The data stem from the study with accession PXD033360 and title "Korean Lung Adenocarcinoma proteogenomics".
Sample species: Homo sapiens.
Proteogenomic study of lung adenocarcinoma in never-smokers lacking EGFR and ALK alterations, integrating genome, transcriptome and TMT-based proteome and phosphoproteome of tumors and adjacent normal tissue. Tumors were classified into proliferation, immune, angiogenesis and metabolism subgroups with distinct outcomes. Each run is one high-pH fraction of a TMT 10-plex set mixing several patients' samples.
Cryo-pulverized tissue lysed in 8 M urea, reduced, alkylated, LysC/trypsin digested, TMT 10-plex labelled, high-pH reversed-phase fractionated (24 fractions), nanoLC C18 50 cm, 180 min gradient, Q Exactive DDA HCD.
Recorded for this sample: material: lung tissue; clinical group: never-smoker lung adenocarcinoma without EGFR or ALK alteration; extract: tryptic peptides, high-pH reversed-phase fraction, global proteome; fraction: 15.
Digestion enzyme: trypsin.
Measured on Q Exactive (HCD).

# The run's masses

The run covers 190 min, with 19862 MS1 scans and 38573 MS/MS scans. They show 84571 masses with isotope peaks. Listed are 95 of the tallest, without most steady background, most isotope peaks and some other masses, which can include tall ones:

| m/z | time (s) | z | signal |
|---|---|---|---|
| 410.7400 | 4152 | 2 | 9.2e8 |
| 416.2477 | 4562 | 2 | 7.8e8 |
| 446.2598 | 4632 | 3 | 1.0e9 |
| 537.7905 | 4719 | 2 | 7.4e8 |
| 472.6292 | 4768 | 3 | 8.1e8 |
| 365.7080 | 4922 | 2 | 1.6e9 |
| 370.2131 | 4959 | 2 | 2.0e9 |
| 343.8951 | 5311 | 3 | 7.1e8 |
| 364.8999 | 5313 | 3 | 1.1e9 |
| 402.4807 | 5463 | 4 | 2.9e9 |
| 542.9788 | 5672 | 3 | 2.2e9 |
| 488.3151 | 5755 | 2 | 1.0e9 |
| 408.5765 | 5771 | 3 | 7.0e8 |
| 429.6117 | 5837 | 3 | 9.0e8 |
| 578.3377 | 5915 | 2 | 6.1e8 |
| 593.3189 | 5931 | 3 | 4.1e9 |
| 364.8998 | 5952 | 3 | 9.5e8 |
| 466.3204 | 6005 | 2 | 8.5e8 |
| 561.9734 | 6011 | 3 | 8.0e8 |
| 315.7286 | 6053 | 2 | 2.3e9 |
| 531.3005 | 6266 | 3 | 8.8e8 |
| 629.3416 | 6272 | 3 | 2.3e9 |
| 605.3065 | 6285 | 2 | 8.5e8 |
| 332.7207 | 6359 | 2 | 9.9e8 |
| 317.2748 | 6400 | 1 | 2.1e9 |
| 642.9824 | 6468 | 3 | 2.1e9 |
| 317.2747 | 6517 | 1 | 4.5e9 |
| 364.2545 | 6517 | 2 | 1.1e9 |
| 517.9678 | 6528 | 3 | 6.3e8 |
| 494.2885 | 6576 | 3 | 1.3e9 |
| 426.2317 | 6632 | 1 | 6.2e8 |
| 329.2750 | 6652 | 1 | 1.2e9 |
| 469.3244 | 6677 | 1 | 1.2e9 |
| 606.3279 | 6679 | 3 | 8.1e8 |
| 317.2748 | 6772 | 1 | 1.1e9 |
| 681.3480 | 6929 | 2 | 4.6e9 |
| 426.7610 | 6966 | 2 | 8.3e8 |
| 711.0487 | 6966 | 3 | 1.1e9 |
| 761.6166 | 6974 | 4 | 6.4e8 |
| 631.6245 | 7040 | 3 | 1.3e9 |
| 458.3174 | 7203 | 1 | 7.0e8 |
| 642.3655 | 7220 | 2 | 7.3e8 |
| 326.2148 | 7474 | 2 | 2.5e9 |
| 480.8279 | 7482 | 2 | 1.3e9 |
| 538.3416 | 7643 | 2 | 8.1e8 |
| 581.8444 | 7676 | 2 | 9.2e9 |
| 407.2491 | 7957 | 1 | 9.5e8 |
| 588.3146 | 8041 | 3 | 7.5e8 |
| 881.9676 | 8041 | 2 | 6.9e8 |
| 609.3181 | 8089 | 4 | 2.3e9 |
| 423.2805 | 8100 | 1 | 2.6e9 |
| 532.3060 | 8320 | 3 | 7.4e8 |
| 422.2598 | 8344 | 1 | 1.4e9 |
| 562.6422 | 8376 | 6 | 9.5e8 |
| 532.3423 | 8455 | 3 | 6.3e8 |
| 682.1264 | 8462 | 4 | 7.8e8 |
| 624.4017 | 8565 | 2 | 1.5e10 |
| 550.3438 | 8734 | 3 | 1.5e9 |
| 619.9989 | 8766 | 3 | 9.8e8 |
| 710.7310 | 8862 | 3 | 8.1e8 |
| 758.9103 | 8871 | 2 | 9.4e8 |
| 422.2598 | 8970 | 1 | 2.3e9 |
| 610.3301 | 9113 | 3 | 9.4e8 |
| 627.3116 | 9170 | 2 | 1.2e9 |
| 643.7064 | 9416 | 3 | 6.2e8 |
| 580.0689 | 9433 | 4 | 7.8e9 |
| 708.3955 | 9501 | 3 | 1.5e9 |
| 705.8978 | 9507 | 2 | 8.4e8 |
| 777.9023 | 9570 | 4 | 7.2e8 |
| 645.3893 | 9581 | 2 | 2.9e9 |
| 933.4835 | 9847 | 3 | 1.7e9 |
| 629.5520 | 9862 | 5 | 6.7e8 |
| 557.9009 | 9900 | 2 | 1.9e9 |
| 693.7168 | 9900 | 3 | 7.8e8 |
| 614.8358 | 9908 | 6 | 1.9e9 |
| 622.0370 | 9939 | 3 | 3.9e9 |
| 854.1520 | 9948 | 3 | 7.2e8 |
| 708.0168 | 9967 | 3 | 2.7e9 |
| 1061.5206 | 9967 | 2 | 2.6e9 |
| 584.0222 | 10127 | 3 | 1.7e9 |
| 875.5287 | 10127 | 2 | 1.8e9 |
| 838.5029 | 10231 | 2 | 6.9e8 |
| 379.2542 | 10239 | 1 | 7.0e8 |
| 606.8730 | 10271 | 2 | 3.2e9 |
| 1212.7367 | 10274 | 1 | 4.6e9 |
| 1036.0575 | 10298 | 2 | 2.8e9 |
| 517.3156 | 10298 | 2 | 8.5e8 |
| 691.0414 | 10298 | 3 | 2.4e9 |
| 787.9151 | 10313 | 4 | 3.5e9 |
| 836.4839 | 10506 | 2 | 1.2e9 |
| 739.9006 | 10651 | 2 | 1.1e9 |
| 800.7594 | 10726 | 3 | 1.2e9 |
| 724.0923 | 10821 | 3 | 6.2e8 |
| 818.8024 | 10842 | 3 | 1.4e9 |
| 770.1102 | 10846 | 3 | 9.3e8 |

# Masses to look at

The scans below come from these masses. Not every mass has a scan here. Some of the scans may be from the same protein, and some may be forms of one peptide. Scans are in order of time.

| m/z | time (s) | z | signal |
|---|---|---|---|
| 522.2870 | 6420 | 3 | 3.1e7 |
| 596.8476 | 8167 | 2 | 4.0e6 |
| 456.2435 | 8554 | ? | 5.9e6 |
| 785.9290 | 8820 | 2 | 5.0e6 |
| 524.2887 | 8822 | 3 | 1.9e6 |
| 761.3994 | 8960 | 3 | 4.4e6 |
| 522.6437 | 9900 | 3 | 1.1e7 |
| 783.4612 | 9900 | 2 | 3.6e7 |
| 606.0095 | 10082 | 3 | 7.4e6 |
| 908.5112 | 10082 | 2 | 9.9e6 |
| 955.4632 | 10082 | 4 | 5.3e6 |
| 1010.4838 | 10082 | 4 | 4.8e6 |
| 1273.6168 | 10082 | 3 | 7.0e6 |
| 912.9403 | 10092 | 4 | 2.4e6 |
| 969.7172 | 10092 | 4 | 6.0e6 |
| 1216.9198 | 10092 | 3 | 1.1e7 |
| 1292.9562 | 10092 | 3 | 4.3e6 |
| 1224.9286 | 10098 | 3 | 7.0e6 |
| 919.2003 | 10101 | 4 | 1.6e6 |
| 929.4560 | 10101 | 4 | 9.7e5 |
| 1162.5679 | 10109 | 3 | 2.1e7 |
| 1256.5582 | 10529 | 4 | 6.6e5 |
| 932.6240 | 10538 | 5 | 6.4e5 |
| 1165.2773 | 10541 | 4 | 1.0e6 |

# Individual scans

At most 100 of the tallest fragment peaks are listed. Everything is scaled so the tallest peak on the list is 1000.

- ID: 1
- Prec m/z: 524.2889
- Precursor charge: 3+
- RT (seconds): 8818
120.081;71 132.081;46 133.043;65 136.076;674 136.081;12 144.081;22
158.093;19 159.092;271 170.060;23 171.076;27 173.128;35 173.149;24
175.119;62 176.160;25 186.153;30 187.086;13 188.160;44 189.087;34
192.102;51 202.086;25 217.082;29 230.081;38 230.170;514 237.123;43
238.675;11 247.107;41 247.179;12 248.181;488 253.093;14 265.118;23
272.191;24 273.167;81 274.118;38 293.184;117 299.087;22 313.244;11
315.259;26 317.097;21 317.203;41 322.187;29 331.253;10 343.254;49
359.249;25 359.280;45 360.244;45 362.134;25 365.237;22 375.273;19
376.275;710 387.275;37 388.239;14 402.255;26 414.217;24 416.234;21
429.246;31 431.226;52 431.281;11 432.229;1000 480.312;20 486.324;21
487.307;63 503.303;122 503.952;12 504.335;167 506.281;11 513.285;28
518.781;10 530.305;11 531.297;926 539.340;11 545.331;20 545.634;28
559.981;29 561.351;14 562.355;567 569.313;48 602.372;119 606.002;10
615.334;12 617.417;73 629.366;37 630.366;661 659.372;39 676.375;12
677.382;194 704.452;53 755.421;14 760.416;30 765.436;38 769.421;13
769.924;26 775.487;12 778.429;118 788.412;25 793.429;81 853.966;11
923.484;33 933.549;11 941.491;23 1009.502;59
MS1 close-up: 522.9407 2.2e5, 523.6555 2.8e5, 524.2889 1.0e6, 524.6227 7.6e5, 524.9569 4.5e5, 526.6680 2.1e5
Best hit: [TMT6plex]-SDVVYTDWK[TMT6plex]
Confidence in the match: high, 99%
Fragment matches:
376.275,y1 +K[TMT6plex]
562.355,y2 +W
677.382,y3 +D
778.429,y4 +T
941.491,y5 +Y
317.203,b1 +[TMT6plex]-S
432.229,b2 +D
531.297,b3 +V
630.366,b4 +V
793.429,b5 +Y
1009.502,b7 +TD
359.249,y1-NH3
545.331,y2-NH3
273.167,y2-NH3++
659.372,y3-H2O
760.416,y4-H2O
923.484,y5-H2O
414.217,b2-H2O
513.285,b3-H2O
503.303,a3
602.372,a4
765.436,a5
189.087,int TD-CO
217.082,int TD
237.123,int YT-CO
247.107,int YT-H2O
265.118,int YT
136.076,immonium Y
159.092,immonium W
230.170,whole tag

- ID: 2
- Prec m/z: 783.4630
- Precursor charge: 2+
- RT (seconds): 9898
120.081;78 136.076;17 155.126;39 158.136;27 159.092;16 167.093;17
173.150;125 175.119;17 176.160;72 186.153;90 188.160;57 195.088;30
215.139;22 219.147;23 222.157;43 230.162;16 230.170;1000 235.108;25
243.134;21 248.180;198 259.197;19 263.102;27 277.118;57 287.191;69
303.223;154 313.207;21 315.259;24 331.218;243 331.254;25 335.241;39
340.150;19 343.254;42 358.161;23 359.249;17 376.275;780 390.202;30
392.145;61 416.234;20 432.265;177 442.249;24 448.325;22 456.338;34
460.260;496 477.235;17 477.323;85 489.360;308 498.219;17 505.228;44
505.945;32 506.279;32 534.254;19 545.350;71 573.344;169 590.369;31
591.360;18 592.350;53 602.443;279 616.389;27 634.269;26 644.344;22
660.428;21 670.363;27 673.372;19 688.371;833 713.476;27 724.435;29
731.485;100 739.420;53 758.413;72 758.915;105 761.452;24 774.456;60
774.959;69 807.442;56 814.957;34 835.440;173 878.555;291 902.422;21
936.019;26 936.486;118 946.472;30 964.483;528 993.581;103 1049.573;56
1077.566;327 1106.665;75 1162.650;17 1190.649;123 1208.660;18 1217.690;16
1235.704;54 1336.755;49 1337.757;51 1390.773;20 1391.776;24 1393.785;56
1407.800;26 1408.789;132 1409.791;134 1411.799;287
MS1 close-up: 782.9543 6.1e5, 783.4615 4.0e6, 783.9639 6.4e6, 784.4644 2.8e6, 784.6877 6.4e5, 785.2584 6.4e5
Best hit: [TMT6plex]-TELDFELIK[TMT6plex]
Confidence in the match: high, 99%
Fragment matches:
376.275,y1 +K[TMT6plex]
489.360,y2 +I
602.443,y3 +L
731.485,y4 +E
878.555,y5 +F
993.581,y6 +D
1106.665,y7 +L
1235.704,y8 +E
331.218,b1 +[TMT6plex]-T
460.260,b2 +E
573.344,b3 +L
688.371,b4 +D
835.440,b5 +F
964.483,b6 +E
1077.566,b7 +L
1190.649,b8 +I
359.249,y1-NH3
713.476,y4-H2O
1217.690,y8-H2O
442.249,b2-H2O
670.363,b4-H2O
946.472,b6-H2O
303.223,a1
432.265,a2
545.350,a3
807.442,a5
936.486,a6
1049.573,a7
1162.650,a8
774.456,precursor-H2O++
215.139,int EL-CO
235.108,int DF-CO
243.134,int EL
263.102,int DF
277.118,int FE
340.150,int ELD-H2O
358.161,int ELD
390.202,int FEL
392.145,int DFE
505.228,int ELDF
120.081,immonium F
230.170,whole tag
774.959,precursor-H2O++ isotope

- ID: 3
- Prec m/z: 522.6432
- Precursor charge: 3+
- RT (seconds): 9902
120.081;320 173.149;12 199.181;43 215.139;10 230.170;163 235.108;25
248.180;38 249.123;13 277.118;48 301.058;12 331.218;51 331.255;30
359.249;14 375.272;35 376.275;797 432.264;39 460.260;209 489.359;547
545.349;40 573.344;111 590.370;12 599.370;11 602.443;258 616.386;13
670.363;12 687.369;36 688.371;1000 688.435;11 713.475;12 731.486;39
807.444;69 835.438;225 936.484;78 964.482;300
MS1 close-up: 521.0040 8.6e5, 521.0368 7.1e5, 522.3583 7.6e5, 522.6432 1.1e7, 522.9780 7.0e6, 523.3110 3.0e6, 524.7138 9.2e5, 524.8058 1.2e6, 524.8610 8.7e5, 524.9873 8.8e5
Same neutral mass as scan 2, at another charge and at about the same time. Shared peaks include scan 2's b3, b4, b5, b6, y1, y2, y3 and y4.
Best hit: [TMT6plex]-TELDFELIK[TMT6plex]
Confidence in the match: high, 99%
Fragment matches:
376.275,y1 +K[TMT6plex]
489.359,y2 +I
602.443,y3 +L
731.486,y4 +E
331.218,b1 +[TMT6plex]-T
460.260,b2 +E
573.344,b3 +L
688.371,b4 +D
835.438,b5 +F
964.482,b6 +E
359.249,y1-NH3
713.475,y4-H2O
670.363,b4-H2O
432.264,a2
545.349,a3
807.444,a5
936.484,a6
249.123,int FE-CO
277.118,int FE
120.081,immonium F
230.170,whole tag

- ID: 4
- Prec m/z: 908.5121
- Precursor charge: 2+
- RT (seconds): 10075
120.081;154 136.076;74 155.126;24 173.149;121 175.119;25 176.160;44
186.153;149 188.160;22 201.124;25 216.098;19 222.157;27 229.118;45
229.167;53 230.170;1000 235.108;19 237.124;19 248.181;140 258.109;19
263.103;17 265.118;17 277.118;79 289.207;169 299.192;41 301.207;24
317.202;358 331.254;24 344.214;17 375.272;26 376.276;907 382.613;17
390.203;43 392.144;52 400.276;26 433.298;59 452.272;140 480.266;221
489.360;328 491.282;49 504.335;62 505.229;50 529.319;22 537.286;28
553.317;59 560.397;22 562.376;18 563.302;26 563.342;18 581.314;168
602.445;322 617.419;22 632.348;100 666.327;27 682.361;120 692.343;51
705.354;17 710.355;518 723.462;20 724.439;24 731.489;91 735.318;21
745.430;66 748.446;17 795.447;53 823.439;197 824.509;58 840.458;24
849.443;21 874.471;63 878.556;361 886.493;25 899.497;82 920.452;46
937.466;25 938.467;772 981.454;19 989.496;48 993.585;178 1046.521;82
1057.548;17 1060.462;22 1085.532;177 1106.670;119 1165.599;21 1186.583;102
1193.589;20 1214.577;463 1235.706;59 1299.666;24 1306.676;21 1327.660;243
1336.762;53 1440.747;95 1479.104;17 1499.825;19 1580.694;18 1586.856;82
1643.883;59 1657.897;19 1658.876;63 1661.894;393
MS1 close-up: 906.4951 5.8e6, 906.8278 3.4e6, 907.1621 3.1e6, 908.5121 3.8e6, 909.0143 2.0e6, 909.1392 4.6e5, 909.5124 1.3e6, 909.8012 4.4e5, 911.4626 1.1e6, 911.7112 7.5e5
Relative to scan 2, this peptide measures about 250.10 Da heavier. Recurring here: scan 2's y1, y2, y3, y4, y5, y6, y7 and y8. Shifted by that mass: scan 2's b1 to 581.314 (b3 here), b2 to 710.355 (b4 here), b3 to 823.439 (b5 here), b4 to 938.467 (b6 here), b5 to 1085.532 (b7 here).
Best hit: [TMT6plex]-SYTELDFELIK[TMT6plex]
Confidence in the match: high, 99%
Fragment matches:
376.276,y1 +K[TMT6plex]
489.360,y2 +I
602.445,y3 +L
731.489,y4 +E
878.556,y5 +F
993.585,y6 +D
1106.670,y7 +L
1235.706,y8 +E
1336.762,y9 +T
1499.825,y10 +Y
317.202,b1 +[TMT6plex]-S
480.266,b2 +Y
581.314,b3 +T
710.355,b4 +E
823.439,b5 +L
938.467,b6 +D
1085.532,b7 +F
1214.577,b8 +E
1327.660,b9 +L
1440.747,b10 +I
563.302,b3-H2O
692.343,b4-H2O
920.452,b6-H2O
289.207,a1
452.272,a2
553.317,a3
682.361,a4
795.447,a5
1186.583,a8
1299.666,a9
899.497,precursor-H2O++
201.124,int LD-CO
229.118,int LD
235.108,int DF-CO
237.124,int YT-CO
263.103,int DF
265.118,int YT
277.118,int FE
390.203,int FEL
392.144,int DFE
505.229,int ELDF
120.081,immonium F
136.076,immonium Y
230.170,whole tag

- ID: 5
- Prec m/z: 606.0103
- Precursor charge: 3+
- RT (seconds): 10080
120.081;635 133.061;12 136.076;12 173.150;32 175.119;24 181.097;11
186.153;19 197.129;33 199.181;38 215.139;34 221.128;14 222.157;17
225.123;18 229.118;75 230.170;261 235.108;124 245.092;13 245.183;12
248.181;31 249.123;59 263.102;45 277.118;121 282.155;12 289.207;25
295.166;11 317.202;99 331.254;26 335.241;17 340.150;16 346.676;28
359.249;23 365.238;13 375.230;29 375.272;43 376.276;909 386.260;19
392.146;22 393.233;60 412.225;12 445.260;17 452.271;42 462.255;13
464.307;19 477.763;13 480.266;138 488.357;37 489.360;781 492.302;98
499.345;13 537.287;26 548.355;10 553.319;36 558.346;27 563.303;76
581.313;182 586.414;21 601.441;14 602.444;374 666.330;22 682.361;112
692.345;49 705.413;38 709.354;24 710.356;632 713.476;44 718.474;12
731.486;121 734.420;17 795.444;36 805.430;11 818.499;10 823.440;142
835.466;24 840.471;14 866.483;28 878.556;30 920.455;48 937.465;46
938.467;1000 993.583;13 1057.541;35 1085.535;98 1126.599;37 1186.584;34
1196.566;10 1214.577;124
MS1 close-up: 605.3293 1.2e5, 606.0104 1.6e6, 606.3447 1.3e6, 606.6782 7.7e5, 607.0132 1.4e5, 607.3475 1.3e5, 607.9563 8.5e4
Same neutral mass as scan 4, at another charge and at about the same time. Shared peaks include that scan's b7, b8, y1, y2, y3, y4, y5 and y6.
Best hit: [TMT6plex]-SYTELDFELIK[TMT6plex]
Confidence in the match: high, 99%
Fragment matches:
376.276,y1 +K[TMT6plex]
489.360,y2 +I
245.183,y2++
602.444,y3 +L
731.486,y4 +E
878.556,y5 +F
993.583,y6 +D
317.202,b1 +[TMT6plex]-S
480.266,b2 +Y
581.313,b3 +T
710.356,b4 +E
823.440,b5 +L
938.467,b6 +D
1085.535,b7 +F
1214.577,b8 +E
359.249,y1-NH3
713.476,y4-H2O
462.255,b2-H2O
563.303,b3-H2O
692.345,b4-H2O
805.430,b5-H2O
920.455,b6-H2O
1196.566,b8-H2O
289.207,a1
452.271,a2
553.319,a3
682.361,a4
795.444,a5
1057.541,a7
1186.584,a8
229.118,int LD
235.108,int DF-CO
249.123,int FE-CO
263.102,int DF
277.118,int FE
392.146,int DFE
120.081,immonium F
136.076,immonium Y
230.170,whole tag

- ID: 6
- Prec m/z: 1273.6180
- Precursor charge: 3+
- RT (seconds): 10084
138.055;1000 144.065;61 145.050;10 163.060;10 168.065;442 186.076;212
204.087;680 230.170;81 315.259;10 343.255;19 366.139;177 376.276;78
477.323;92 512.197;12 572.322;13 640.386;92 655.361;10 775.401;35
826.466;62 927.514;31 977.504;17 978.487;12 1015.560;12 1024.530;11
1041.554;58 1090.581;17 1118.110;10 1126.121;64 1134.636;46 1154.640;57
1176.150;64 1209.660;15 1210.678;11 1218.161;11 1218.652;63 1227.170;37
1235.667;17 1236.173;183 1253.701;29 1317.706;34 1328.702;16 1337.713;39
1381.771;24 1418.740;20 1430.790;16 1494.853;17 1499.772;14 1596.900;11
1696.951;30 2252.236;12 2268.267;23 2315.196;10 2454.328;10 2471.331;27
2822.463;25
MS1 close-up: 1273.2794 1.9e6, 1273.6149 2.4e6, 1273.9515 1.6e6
Best hit: [TMT6plex]-LNDTTLQVLNTWYTK[TMT6plex] plus an N-glycan near 1550 Da; its composition is open, taking the precursor as the M+1 isotope peak
Confidence in the match: fairly high, 90%
Fragment matches:
376.276,y1 +K[TMT6plex]
477.323,y2 +T
640.386,y3 +Y
826.466,y4 +W
927.514,y5 +T
1041.554,y6 +N
1154.640,y7 +L
1253.701,y8 +V
1381.771,y9 +Q
1494.853,y10 +L
1696.951,y12 +TT
343.255,b1 +[TMT6plex]-L
572.322,b3 +ND
1015.560,b7
1024.530,y6-NH3
655.361,b4-H2O
1210.678,b9-NH3
315.259,a1
138.055,HexNAc fragment oxonium
144.065,HexNAc fragment oxonium
168.065,HexNAc-2H2O oxonium
186.076,HexNAc-H2O oxonium
204.087,HexNAc oxonium
366.139,HexHexNAc oxonium
512.197,HexHexNAcFuc oxonium
1134.636,Y0++
1236.173,Y1++
1337.713,Y2++
1418.740,Y3++
1499.772,Y4++
2268.267,Y0
2471.331,Y1
230.170,whole tag

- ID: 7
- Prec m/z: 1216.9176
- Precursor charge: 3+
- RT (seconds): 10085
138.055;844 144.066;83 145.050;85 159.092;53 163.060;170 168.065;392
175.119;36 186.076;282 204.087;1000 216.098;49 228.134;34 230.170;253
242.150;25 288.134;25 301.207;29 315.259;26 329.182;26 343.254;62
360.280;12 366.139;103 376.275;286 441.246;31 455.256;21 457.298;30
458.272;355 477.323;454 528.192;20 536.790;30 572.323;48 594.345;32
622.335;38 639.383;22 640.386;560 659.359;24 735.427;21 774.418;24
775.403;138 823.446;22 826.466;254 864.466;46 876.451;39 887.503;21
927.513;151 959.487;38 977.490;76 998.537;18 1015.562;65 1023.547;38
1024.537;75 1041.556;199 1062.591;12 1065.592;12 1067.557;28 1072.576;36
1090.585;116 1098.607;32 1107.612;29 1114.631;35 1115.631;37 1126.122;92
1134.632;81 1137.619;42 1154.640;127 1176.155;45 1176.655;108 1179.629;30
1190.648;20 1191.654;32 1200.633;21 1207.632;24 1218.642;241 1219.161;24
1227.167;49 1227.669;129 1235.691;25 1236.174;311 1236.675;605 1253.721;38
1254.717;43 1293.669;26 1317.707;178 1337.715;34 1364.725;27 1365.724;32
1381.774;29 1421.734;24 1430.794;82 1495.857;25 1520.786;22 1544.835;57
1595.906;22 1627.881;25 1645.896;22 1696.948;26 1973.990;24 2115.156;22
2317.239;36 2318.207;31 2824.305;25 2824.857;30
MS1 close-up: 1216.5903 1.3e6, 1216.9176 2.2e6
Best hit: [TMT6plex]-LN[Glycan:HexNAc2Hex6]DTTLQVLNTWYTK[TMT6plex] isolated at M+2
Confidence in the match: fairly high, 90%
Fragment matches:
376.275,y1 +K[TMT6plex]
477.323,y2 +T
640.386,y3 +Y
826.466,y4 +W
927.513,y5 +T
1041.556,y6 +N
1154.640,y7 +L
1381.774,y9 +QV
1595.906,y11 +TL
1696.948,y12 +T
343.254,b1 +[TMT6plex]-L
457.298,b2 +N
572.323,b3 +D
774.418,b5 +TT
887.503,b6 +L
1015.562,b7 +Q
1114.631,b8 +V
455.256,y5-H2O++
1023.547,y6-H2O
1024.537,y6-NH3
1137.619,y7-NH3
1235.691,y8-H2O
1236.675,y8-NH3
998.537,b7-NH3
315.259,a1
138.055,HexNAc fragment oxonium
144.066,HexNAc fragment oxonium
168.065,HexNAc-2H2O oxonium
186.076,HexNAc-H2O oxonium
204.087,HexNAc oxonium
366.139,HexHexNAc oxonium
528.192,Hex2HexNAc oxonium
1134.632,Y0++
1236.174,Y1++
1337.715,Y2++
216.098,int NT
228.134,int QV
242.150,int LQ
288.134,int TW
329.182,int LNT
159.092,immonium W
230.170,whole tag
1115.631,b8 isotope

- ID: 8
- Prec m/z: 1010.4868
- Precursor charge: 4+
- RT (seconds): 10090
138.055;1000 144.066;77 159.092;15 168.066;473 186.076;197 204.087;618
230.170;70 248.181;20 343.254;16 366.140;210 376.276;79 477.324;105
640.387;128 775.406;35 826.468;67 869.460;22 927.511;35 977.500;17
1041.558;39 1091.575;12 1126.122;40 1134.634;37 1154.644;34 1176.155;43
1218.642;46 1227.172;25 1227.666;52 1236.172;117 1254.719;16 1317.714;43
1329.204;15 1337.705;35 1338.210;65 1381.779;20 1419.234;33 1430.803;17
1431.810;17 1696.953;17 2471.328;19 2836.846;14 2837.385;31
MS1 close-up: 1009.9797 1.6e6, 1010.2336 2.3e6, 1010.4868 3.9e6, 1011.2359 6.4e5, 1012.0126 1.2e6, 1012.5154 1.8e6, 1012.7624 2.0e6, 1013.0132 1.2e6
Best hit: [TMT6plex]-LNDTTLQVLNTWYTK[TMT6plex] with an N-glycan of about 1769 Da, composition not settled, taking the precursor as the M+2 isotope peak
Confidence in the match: fairly high, 90%
Fragment matches:
376.276,y1 +K[TMT6plex]
477.324,y2 +T
640.387,y3 +Y
826.468,y4 +W
927.511,y5 +T
1041.558,y6 +N
1154.644,y7 +L
1381.779,y9 +QV
1696.953,y12 +TTL
343.254,b1 +[TMT6plex]-L
138.055,HexNAc fragment oxonium
144.066,HexNAc fragment oxonium
168.066,HexNAc-2H2O oxonium
186.076,HexNAc-H2O oxonium
204.087,HexNAc oxonium
366.140,HexHexNAc oxonium
1134.634,Y0++
1236.172,Y1++
1337.705,Y2++
2471.328,Y1
159.092,immonium W
230.170,whole tag
1338.210,Y2++ isotope

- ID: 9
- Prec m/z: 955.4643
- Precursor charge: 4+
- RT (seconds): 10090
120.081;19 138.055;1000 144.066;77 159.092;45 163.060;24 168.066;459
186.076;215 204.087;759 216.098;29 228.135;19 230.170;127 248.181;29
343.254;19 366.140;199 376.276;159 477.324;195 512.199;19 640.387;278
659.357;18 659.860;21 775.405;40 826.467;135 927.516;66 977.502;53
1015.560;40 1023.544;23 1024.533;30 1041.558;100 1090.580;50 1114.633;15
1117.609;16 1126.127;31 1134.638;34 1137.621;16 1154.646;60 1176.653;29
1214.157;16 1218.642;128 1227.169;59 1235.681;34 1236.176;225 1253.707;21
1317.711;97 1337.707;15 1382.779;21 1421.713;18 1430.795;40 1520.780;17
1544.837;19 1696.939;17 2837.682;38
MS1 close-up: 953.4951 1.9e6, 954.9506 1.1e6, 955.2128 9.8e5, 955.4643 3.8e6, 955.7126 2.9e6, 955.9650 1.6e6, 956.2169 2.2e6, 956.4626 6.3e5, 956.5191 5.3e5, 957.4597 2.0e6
Best hit: [TMT6plex]-LNDTTLQVLNTWYTK[TMT6plex] plus an N-glycan near 1550 Da; its composition is open, taking the precursor as the M+1 isotope peak
Confidence in the match: fairly high, 90%
Fragment matches:
376.276,y1 +K[TMT6plex]
477.324,y2 +T
640.387,y3 +Y
826.467,y4 +W
927.516,y5 +T
1041.558,y6 +N
1154.646,y7 +L
1253.707,y8 +V
1696.939,y12
343.254,b1 +[TMT6plex]-L
1015.560,b7
1114.633,b8 +V
1023.544,y6-H2O
1024.533,y6-NH3
1137.621,y7-NH3
138.055,HexNAc fragment oxonium
144.066,HexNAc fragment oxonium
168.066,HexNAc-2H2O oxonium
186.076,HexNAc-H2O oxonium
204.087,HexNAc oxonium
366.140,HexHexNAc oxonium
512.199,HexHexNAcFuc oxonium
1134.638,Y0++
1236.176,Y1++
1337.707,Y2++
216.098,int NT
228.135,int QV
159.092,immonium W
230.170,whole tag

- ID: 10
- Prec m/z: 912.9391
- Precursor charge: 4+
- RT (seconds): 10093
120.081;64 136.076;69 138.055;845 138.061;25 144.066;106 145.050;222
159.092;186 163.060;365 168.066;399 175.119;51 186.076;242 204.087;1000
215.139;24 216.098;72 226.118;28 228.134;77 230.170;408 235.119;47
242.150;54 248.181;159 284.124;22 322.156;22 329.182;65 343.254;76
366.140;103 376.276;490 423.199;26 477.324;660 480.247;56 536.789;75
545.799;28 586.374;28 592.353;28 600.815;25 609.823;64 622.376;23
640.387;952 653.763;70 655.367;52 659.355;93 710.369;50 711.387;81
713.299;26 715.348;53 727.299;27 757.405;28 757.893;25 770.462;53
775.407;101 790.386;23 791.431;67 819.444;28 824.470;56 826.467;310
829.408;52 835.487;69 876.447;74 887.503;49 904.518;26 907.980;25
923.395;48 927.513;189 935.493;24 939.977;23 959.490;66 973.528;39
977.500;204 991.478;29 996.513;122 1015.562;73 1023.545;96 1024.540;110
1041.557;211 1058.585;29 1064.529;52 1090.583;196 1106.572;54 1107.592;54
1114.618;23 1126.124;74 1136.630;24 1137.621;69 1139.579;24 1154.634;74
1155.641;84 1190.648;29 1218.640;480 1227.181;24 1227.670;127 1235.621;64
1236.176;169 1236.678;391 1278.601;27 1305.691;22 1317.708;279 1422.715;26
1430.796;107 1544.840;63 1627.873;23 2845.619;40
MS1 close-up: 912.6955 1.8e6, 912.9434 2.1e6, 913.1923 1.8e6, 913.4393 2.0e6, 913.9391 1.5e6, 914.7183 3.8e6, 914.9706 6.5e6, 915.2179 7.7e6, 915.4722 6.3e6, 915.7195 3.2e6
Best hit: not identified

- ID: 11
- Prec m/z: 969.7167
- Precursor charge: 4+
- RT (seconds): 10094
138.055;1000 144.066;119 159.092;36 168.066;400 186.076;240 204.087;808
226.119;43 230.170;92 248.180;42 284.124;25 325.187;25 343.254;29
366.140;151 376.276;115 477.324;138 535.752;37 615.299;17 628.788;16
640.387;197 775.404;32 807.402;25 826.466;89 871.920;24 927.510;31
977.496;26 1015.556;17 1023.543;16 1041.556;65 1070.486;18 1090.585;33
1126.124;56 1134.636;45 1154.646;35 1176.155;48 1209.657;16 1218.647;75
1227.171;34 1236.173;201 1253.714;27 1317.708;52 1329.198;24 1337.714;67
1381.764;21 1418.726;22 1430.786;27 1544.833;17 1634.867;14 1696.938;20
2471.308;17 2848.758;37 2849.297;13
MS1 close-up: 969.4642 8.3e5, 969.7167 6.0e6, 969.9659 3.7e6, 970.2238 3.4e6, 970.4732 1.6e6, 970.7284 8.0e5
Best hit: [TMT6plex]-LNDTTLQVLNTWYTK[TMT6plex] plus an N-glycan near 1607 Da; its composition is open, taking the precursor as the M+1 isotope peak
Confidence in the match: fairly high, 90%
Fragment matches:
376.276,y1 +K[TMT6plex]
477.324,y2 +T
640.387,y3 +Y
826.466,y4 +W
927.510,y5 +T
1041.556,y6 +N
1154.646,y7 +L
1253.714,y8 +V
1381.764,y9 +Q
1696.938,y12 +TTL
343.254,b1 +[TMT6plex]-L
1015.556,b7
1023.543,y6-H2O
138.055,HexNAc fragment oxonium
144.066,HexNAc fragment oxonium
168.066,HexNAc-2H2O oxonium
186.076,HexNAc-H2O oxonium
204.087,HexNAc oxonium
366.140,HexHexNAc oxonium
1134.636,Y0++
1236.173,Y1++
1337.714,Y2++
159.092,immonium W
230.170,whole tag

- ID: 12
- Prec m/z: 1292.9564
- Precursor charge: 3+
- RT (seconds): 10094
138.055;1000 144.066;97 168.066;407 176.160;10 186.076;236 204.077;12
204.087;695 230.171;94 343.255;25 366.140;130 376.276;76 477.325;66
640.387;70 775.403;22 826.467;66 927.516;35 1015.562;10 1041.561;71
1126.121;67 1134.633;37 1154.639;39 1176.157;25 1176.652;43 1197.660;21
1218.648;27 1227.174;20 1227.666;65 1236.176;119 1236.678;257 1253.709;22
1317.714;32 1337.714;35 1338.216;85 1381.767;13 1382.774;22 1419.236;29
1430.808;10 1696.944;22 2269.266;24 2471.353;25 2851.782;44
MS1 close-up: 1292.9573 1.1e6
Best hit: [TMT6plex]-LNDTTLQVLNTWYTK[TMT6plex] carrying about 1607 Da of N-glycan of unsettled composition, taking the precursor as the M+2 isotope peak
Confidence in the match: fairly high, 90%
Fragment matches:
376.276,y1 +K[TMT6plex]
477.325,y2 +T
640.387,y3 +Y
826.467,y4 +W
927.516,y5 +T
1041.561,y6 +N
1154.639,y7 +L
1253.709,y8 +V
1381.767,y9 +Q
1696.944,y12 +TTL
343.255,b1 +[TMT6plex]-L
1015.562,b7
1236.678,y8-NH3
138.055,HexNAc fragment oxonium
144.066,HexNAc fragment oxonium
168.066,HexNAc-2H2O oxonium
186.076,HexNAc-H2O oxonium
204.087,HexNAc oxonium
366.140,HexHexNAc oxonium
1134.633,Y0++
1236.176,Y1++
1337.714,Y2++
2471.353,Y1
230.171,whole tag
1338.216,Y2++ isotope

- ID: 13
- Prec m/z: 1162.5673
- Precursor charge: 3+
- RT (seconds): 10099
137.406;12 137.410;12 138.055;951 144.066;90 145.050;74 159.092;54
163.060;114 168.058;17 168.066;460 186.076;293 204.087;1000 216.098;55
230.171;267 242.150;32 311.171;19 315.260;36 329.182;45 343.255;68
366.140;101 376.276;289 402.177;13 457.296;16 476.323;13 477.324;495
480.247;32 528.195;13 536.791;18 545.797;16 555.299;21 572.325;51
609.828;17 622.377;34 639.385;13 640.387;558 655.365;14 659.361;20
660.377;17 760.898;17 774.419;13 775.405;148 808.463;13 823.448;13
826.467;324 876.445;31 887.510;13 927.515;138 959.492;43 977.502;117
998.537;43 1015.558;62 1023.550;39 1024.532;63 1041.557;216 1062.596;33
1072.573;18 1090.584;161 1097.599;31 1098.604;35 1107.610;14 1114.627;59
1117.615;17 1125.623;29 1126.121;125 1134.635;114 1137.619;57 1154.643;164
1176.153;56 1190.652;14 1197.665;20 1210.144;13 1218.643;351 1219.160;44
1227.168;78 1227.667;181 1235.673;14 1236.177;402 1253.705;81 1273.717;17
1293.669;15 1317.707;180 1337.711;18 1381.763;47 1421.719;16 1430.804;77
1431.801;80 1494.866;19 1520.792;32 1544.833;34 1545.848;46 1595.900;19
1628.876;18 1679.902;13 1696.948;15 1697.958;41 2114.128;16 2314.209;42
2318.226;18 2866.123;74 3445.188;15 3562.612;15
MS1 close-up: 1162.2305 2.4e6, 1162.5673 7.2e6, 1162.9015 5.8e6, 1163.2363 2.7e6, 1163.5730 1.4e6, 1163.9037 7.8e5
Best hit: [TMT6plex]-LN[Glycan:HexNAc2Hex5]DTTLQVLNTWYTK[TMT6plex] isolated at M+1
Confidence in the match: fairly high, 90%
Fragment matches:
376.276,y1 +K[TMT6plex]
477.324,y2 +T
640.387,y3 +Y
826.467,y4 +W
927.515,y5 +T
1041.557,y6 +N
1154.643,y7 +L
1253.705,y8 +V
1381.763,y9 +Q
1494.866,y10 +L
1595.900,y11 +T
1696.948,y12 +T
343.255,b1 +[TMT6plex]-L
457.296,b2 +N
572.325,b3 +D
774.419,b5 +TT
887.510,b6 +L
1015.558,b7 +Q
1114.627,b8 +V
1628.876,b12
622.377,y3-H2O
808.463,y4-H2O
1023.550,y6-H2O
1024.532,y6-NH3
1137.619,y7-NH3
555.299,b3-NH3
655.365,b4-H2O
998.537,b7-NH3
1097.599,b8-NH3
315.260,a1
138.055,HexNAc fragment oxonium
144.066,HexNAc fragment oxonium
168.066,HexNAc-2H2O oxonium
186.076,HexNAc-H2O oxonium
204.087,HexNAc oxonium
366.140,HexHexNAc oxonium
528.195,Hex2HexNAc oxonium
1134.635,Y0++
1236.177,Y1++
1337.711,Y2++
216.098,int NT
242.150,int LQ
311.171,int LNT-H2O
329.182,int LNT
402.177,int NTW
159.092,immonium W
230.171,whole tag
1098.604,b8-NH3 isotope
1697.958,y12 isotope

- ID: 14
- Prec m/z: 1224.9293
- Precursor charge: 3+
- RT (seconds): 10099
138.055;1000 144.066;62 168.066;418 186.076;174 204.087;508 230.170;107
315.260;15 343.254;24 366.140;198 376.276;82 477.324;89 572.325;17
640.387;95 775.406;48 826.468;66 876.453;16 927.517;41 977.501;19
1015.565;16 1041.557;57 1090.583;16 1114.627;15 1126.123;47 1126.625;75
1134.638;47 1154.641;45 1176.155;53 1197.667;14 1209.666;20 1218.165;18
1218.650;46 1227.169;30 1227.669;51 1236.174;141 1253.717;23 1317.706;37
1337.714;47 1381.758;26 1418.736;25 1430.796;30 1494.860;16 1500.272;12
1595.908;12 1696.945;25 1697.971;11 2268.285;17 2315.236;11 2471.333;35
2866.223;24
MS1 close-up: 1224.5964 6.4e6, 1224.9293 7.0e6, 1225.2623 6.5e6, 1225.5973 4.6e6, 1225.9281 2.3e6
Best hit: [TMT6plex]-LNDTTLQVLNTWYTK[TMT6plex], glycosylated (about 1404 Da of glycan, composition uncertain), taking the precursor as the M+1 isotope peak
Confidence in the match: fairly high, 90%
Fragment matches:
376.276,y1 +K[TMT6plex]
477.324,y2 +T
640.387,y3 +Y
826.468,y4 +W
927.517,y5 +T
1041.557,y6 +N
1154.641,y7 +L
1253.717,y8 +V
1381.758,y9 +Q
1494.860,y10 +L
1595.908,y11 +T
1696.945,y12 +T
343.254,b1 +[TMT6plex]-L
572.325,b3 +ND
1015.565,b7
1114.627,b8 +V
315.260,a1
138.055,HexNAc fragment oxonium
144.066,HexNAc fragment oxonium
168.066,HexNAc-2H2O oxonium
186.076,HexNAc-H2O oxonium
204.087,HexNAc oxonium
366.140,HexHexNAc oxonium
1134.638,Y0++
1236.174,Y1++
1337.714,Y2++
1418.736,Y3++
2268.285,Y0
2471.333,Y1
230.170,whole tag

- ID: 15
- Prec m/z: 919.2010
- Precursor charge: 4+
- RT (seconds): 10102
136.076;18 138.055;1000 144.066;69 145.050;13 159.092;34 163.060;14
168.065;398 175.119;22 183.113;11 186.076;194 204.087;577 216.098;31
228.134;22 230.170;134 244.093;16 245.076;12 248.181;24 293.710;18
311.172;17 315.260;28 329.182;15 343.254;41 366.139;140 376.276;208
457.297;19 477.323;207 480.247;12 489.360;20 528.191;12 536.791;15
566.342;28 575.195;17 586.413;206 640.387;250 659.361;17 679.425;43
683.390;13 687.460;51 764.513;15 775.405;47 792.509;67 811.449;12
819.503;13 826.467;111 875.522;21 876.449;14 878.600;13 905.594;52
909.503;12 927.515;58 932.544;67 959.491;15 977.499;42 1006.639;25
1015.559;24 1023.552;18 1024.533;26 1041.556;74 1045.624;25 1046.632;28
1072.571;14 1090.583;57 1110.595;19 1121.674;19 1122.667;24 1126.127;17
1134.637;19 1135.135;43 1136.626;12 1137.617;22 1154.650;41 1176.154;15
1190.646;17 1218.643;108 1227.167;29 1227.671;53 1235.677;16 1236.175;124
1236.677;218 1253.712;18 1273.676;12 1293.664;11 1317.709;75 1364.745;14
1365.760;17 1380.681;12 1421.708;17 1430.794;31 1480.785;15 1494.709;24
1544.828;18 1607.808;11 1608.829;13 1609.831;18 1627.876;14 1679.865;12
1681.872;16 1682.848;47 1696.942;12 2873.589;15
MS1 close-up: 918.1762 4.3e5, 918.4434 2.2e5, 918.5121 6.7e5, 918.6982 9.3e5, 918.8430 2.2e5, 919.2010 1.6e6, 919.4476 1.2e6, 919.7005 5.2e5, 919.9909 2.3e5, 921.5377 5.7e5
Best hit: [TMT6plex]-LNDTTLQVLNTWYTK[TMT6plex] plus an N-glycan near 1404 Da; its composition is open, taking the precursor as the M+2 isotope peak
Confidence in the match: fairly high, 90%
Fragment matches:
376.276,y1 +K[TMT6plex]
477.323,y2 +T
640.387,y3 +Y
826.467,y4 +W
927.515,y5 +T
1041.556,y6 +N
1154.650,y7 +L
1253.712,y8 +V
1696.942,y12
343.254,b1 +[TMT6plex]-L
457.297,b2 +N
1015.559,b7
909.503,y5-H2O
1023.552,y6-H2O
1024.533,y6-NH3
1136.626,y7-H2O
1137.617,y7-NH3
1236.677,y8-NH3
1364.745,y9-NH3
315.260,a1
138.055,HexNAc fragment oxonium
144.066,HexNAc fragment oxonium
168.065,HexNAc-2H2O oxonium
186.076,HexNAc-H2O oxonium
204.087,HexNAc oxonium
366.139,HexHexNAc oxonium
528.191,Hex2HexNAc oxonium
1134.637,Y0++
1236.175,Y1++
216.098,int NT
228.134,int QV
311.172,int LNT-H2O
329.182,int LNT
136.076,immonium Y
159.092,immonium W
230.170,whole tag
1135.135,Y0++ isotope
1365.760,y9-NH3 isotope

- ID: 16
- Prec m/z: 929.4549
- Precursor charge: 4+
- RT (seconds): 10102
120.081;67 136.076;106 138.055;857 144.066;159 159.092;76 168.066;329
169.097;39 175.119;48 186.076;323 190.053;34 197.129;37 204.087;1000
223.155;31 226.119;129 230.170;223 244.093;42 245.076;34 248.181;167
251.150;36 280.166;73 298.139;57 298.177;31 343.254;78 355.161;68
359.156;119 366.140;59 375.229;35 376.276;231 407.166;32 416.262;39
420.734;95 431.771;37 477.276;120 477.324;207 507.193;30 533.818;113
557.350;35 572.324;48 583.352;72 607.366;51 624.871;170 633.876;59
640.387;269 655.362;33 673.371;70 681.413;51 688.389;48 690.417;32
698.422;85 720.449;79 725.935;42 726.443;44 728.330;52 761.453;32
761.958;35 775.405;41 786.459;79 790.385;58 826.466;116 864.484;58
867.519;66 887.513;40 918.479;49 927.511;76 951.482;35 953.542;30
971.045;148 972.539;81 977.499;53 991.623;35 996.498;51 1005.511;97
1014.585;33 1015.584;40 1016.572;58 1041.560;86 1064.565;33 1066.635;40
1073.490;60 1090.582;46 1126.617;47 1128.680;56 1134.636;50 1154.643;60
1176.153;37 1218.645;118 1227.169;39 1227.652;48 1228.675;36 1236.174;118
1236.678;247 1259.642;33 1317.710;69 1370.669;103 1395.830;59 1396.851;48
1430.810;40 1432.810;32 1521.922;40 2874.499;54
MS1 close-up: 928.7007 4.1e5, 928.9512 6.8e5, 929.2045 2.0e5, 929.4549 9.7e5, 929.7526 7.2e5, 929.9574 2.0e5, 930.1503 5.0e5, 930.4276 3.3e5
Best hit: [TMT6plex]-LNDTTLQVLNTWYTK[TMT6plex] with an N-glycan of about 1445 Da, composition not settled, taking the precursor as the M+2 isotope peak
Confidence in the match: fairly high, 90%
Fragment matches:
376.276,y1 +K[TMT6plex]
477.324,y2 +T
640.387,y3 +Y
826.466,y4 +W
927.511,y5 +T
1041.560,y6 +N
1154.643,y7 +L
343.254,b1 +[TMT6plex]-L
572.324,b3 +ND
673.371,b4 +T
1236.678,y8-NH3
655.362,b4-H2O
138.055,HexNAc fragment oxonium
144.066,HexNAc fragment oxonium
168.066,HexNAc-2H2O oxonium
186.076,HexNAc-H2O oxonium
204.087,HexNAc oxonium
366.140,HexHexNAc oxonium
1134.636,Y0++
1236.174,Y1++
136.076,immonium Y
159.092,immonium W
230.170,whole tag

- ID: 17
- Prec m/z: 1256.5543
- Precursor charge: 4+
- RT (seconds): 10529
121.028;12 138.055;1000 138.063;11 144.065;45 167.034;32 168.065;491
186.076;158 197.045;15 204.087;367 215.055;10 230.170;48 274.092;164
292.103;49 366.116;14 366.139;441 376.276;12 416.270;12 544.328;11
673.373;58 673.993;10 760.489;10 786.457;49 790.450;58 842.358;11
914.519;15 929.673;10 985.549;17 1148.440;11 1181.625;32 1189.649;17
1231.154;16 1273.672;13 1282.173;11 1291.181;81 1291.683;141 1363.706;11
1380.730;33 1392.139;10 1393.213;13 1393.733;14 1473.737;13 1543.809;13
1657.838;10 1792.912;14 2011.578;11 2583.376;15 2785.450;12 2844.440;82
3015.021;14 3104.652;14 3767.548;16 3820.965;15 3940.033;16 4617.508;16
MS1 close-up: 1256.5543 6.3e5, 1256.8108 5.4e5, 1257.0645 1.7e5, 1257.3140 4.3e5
Best hit: [TMT6plex]-SVQEIQATFFYFTPN[Glycan:HexNAc6Hex7NeuAc1]K[TMT6plex] isolated at M+1
Confidence in the match: fairly high, 90%
Fragment matches:
376.276,y1 +K[TMT6plex]
1393.733,y9
416.270,b2 +[TMT6plex]-SV
544.328,b3 +Q
673.373,b4 +E
786.457,b5 +I
914.519,b6 +Q
985.549,b7 +A
1380.730,b10 +TFF
1543.809,b11 +Y
1363.706,b10-NH3
138.055,HexNAc fragment oxonium
144.065,HexNAc fragment oxonium
168.065,HexNAc-2H2O oxonium
186.076,HexNAc-H2O oxonium
204.087,HexNAc oxonium
274.092,NeuAc-H2O oxonium
292.103,NeuAc oxonium
366.139,HexHexNAc oxonium
1189.649,Y0++
1291.181,Y1++
1473.737,Y3++
230.170,whole tag
1291.683,Y1++ isotope

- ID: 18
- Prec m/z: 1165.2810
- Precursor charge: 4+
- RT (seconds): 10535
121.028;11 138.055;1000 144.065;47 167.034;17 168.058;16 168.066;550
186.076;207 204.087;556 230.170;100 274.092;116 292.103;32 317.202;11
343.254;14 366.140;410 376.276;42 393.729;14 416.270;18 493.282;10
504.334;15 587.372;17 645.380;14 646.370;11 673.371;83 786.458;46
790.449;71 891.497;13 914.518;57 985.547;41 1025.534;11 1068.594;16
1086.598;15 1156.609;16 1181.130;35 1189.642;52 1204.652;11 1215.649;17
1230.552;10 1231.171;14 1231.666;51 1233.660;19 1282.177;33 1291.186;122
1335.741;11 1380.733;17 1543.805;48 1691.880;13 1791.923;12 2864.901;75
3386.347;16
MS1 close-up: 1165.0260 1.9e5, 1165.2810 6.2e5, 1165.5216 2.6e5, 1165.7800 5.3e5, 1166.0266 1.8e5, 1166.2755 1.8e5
Best hit: [TMT6plex]-SVQEIQATFFYFTPN[Glycan:HexNAc5Hex6NeuAc1]K[TMT6plex] isolated at M+1
Confidence in the match: fairly high, 90%
Fragment matches:
376.276,y1 +K[TMT6plex]
587.372,y3 +PN
317.202,b1 +[TMT6plex]-S
416.270,b2 +V
673.371,b4 +QE
786.458,b5 +I
914.518,b6 +Q
985.547,b7 +A
1086.598,b8 +T
1233.660,b9 +F
1380.733,b10 +F
1543.805,b11 +Y
1791.923,b13 +FT
1068.594,b8-H2O
1215.649,b9-H2O
645.380,a4
138.055,HexNAc fragment oxonium
144.065,HexNAc fragment oxonium
168.066,HexNAc-2H2O oxonium
186.076,HexNAc-H2O oxonium
204.087,HexNAc oxonium
274.092,NeuAc-H2O oxonium
292.103,NeuAc oxonium
366.140,HexHexNAc oxonium
1189.642,Y0++
1291.186,Y1++
230.170,whole tag

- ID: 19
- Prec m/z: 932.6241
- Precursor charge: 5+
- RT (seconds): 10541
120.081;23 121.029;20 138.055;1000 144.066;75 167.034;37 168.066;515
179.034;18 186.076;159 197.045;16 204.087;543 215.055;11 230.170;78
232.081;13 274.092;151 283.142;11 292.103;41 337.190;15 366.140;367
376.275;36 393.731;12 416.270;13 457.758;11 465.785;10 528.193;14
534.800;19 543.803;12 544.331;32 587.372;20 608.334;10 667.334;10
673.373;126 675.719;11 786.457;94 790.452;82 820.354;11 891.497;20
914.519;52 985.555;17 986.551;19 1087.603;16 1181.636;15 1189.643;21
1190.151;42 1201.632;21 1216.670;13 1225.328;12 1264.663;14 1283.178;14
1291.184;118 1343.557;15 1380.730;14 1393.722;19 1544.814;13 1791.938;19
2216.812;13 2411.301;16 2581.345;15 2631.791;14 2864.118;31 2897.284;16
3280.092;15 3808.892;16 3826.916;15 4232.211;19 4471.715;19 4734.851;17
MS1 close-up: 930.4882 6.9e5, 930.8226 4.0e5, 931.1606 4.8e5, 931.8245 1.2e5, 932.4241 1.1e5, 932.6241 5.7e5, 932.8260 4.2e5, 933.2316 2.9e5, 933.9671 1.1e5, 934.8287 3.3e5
Best hit: [TMT6plex]-SVQEIQATFFYFTPN[Glycan:HexNAc5Hex6NeuAc1]K[TMT6plex] isolated at M+2
Confidence in the match: fairly high, 90%
Fragment matches:
376.275,y1 +K[TMT6plex]
587.372,y3 +PN
1393.722,y9
416.270,b2 +[TMT6plex]-SV
544.331,b3 +Q
673.373,b4 +E
786.457,b5 +I
914.519,b6 +Q
985.555,b7 +A
1380.730,b10 +TFF
1791.938,b13 +YFT
138.055,HexNAc fragment oxonium
144.066,HexNAc fragment oxonium
168.066,HexNAc-2H2O oxonium
186.076,HexNAc-H2O oxonium
204.087,HexNAc oxonium
274.092,NeuAc-H2O oxonium
292.103,NeuAc oxonium
366.140,HexHexNAc oxonium
528.193,Hex2HexNAc oxonium
1189.643,Y0++
1291.184,Y1++
2581.345,Y1
120.081,immonium F
230.170,whole tag
986.551,b7 isotope
1190.151,Y0++ isotope

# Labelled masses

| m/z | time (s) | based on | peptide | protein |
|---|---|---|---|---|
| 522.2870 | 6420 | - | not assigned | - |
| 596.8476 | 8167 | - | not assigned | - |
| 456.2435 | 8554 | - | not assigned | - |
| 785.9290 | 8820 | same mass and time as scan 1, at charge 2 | [TMT6plex]-SDVVYTDWK[TMT6plex] | ORM1 |
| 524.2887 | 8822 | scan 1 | [TMT6plex]-SDVVYTDWK[TMT6plex] | ORM1 |
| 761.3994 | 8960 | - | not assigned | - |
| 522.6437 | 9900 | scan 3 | [TMT6plex]-TELDFELIK[TMT6plex] | OLFM4 |
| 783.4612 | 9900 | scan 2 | [TMT6plex]-TELDFELIK[TMT6plex] | OLFM4 |
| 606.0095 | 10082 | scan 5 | [TMT6plex]-SYTELDFELIK[TMT6plex] | OLFM4 |
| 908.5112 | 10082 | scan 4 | [TMT6plex]-SYTELDFELIK[TMT6plex] | OLFM4 |
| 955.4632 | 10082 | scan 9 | [TMT6plex]-LNDTTLQVLNTWYTK[TMT6plex] with an N-glycan of about 1550 Da, composition not settled, taking the precursor as the M+1 isotope peak | OLFM4 |
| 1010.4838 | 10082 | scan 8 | [TMT6plex]-LNDTTLQVLNTWYTK[TMT6plex], glycosylated (about 1769 Da of glycan, composition uncertain), taking the precursor as the M+2 isotope peak | OLFM4 |
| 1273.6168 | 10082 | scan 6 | [TMT6plex]-LNDTTLQVLNTWYTK[TMT6plex] with an N-glycan of about 1550 Da, composition not settled, taking the precursor as the M+1 isotope peak | OLFM4 |
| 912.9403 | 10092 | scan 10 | not assigned | - |
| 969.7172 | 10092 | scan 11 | [TMT6plex]-LNDTTLQVLNTWYTK[TMT6plex] with an N-glycan of about 1607 Da, composition not settled, taking the precursor as the M+1 isotope peak | OLFM4 |
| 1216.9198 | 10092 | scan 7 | [TMT6plex]-LN[Glycan:HexNAc2Hex6]DTTLQVLNTWYTK[TMT6plex] isolated at M+2 | OLFM4 |
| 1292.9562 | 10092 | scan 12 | [TMT6plex]-LNDTTLQVLNTWYTK[TMT6plex] carrying about 1607 Da of N-glycan of unsettled composition, taking the precursor as the M+2 isotope peak | OLFM4 |
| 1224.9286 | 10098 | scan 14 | [TMT6plex]-LNDTTLQVLNTWYTK[TMT6plex] carrying about 1404 Da of N-glycan of unsettled composition, taking the precursor as the M+1 isotope peak | OLFM4 |
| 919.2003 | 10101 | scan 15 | [TMT6plex]-LNDTTLQVLNTWYTK[TMT6plex], glycosylated (about 1404 Da of glycan, composition uncertain), taking the precursor as the M+2 isotope peak | OLFM4 |
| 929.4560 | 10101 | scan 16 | [TMT6plex]-LNDTTLQVLNTWYTK[TMT6plex], glycosylated (about 1445 Da of glycan, composition uncertain), taking the precursor as the M+2 isotope peak | OLFM4 |
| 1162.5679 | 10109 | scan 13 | [TMT6plex]-LN[Glycan:HexNAc2Hex5]DTTLQVLNTWYTK[TMT6plex] isolated at M+1 | OLFM4 |
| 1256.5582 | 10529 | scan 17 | [TMT6plex]-SVQEIQATFFYFTPN[Glycan:HexNAc6Hex7NeuAc1]K[TMT6plex] isolated at M+1 | ORM1 (or a close relative) |
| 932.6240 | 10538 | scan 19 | [TMT6plex]-SVQEIQATFFYFTPN[Glycan:HexNAc5Hex6NeuAc1]K[TMT6plex] isolated at M+2 | ORM1 (or a close relative) |
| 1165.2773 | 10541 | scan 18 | [TMT6plex]-SVQEIQATFFYFTPN[Glycan:HexNAc5Hex6NeuAc1]K[TMT6plex] isolated at M+1 | ORM1 (or a close relative) |

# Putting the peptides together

- Scans 1, 17, 18 and 19: 2 peptides of Alpha-1-acid glycoprotein 1 (ORM1, P02763). These scans cover residues 58-73 and 171-179 of its 201 residues. 1 of the peptides could also come from a close relative.
- Scans 2, 3, 4, 5, 6, 7, 8, 9, 11, 12, 13, 14, 15 and 16: 3 peptides of Olfactomedin-4 (OLFM4, Q6UX06). These scans cover residues 150-160 and 410-424 of its 510 residues.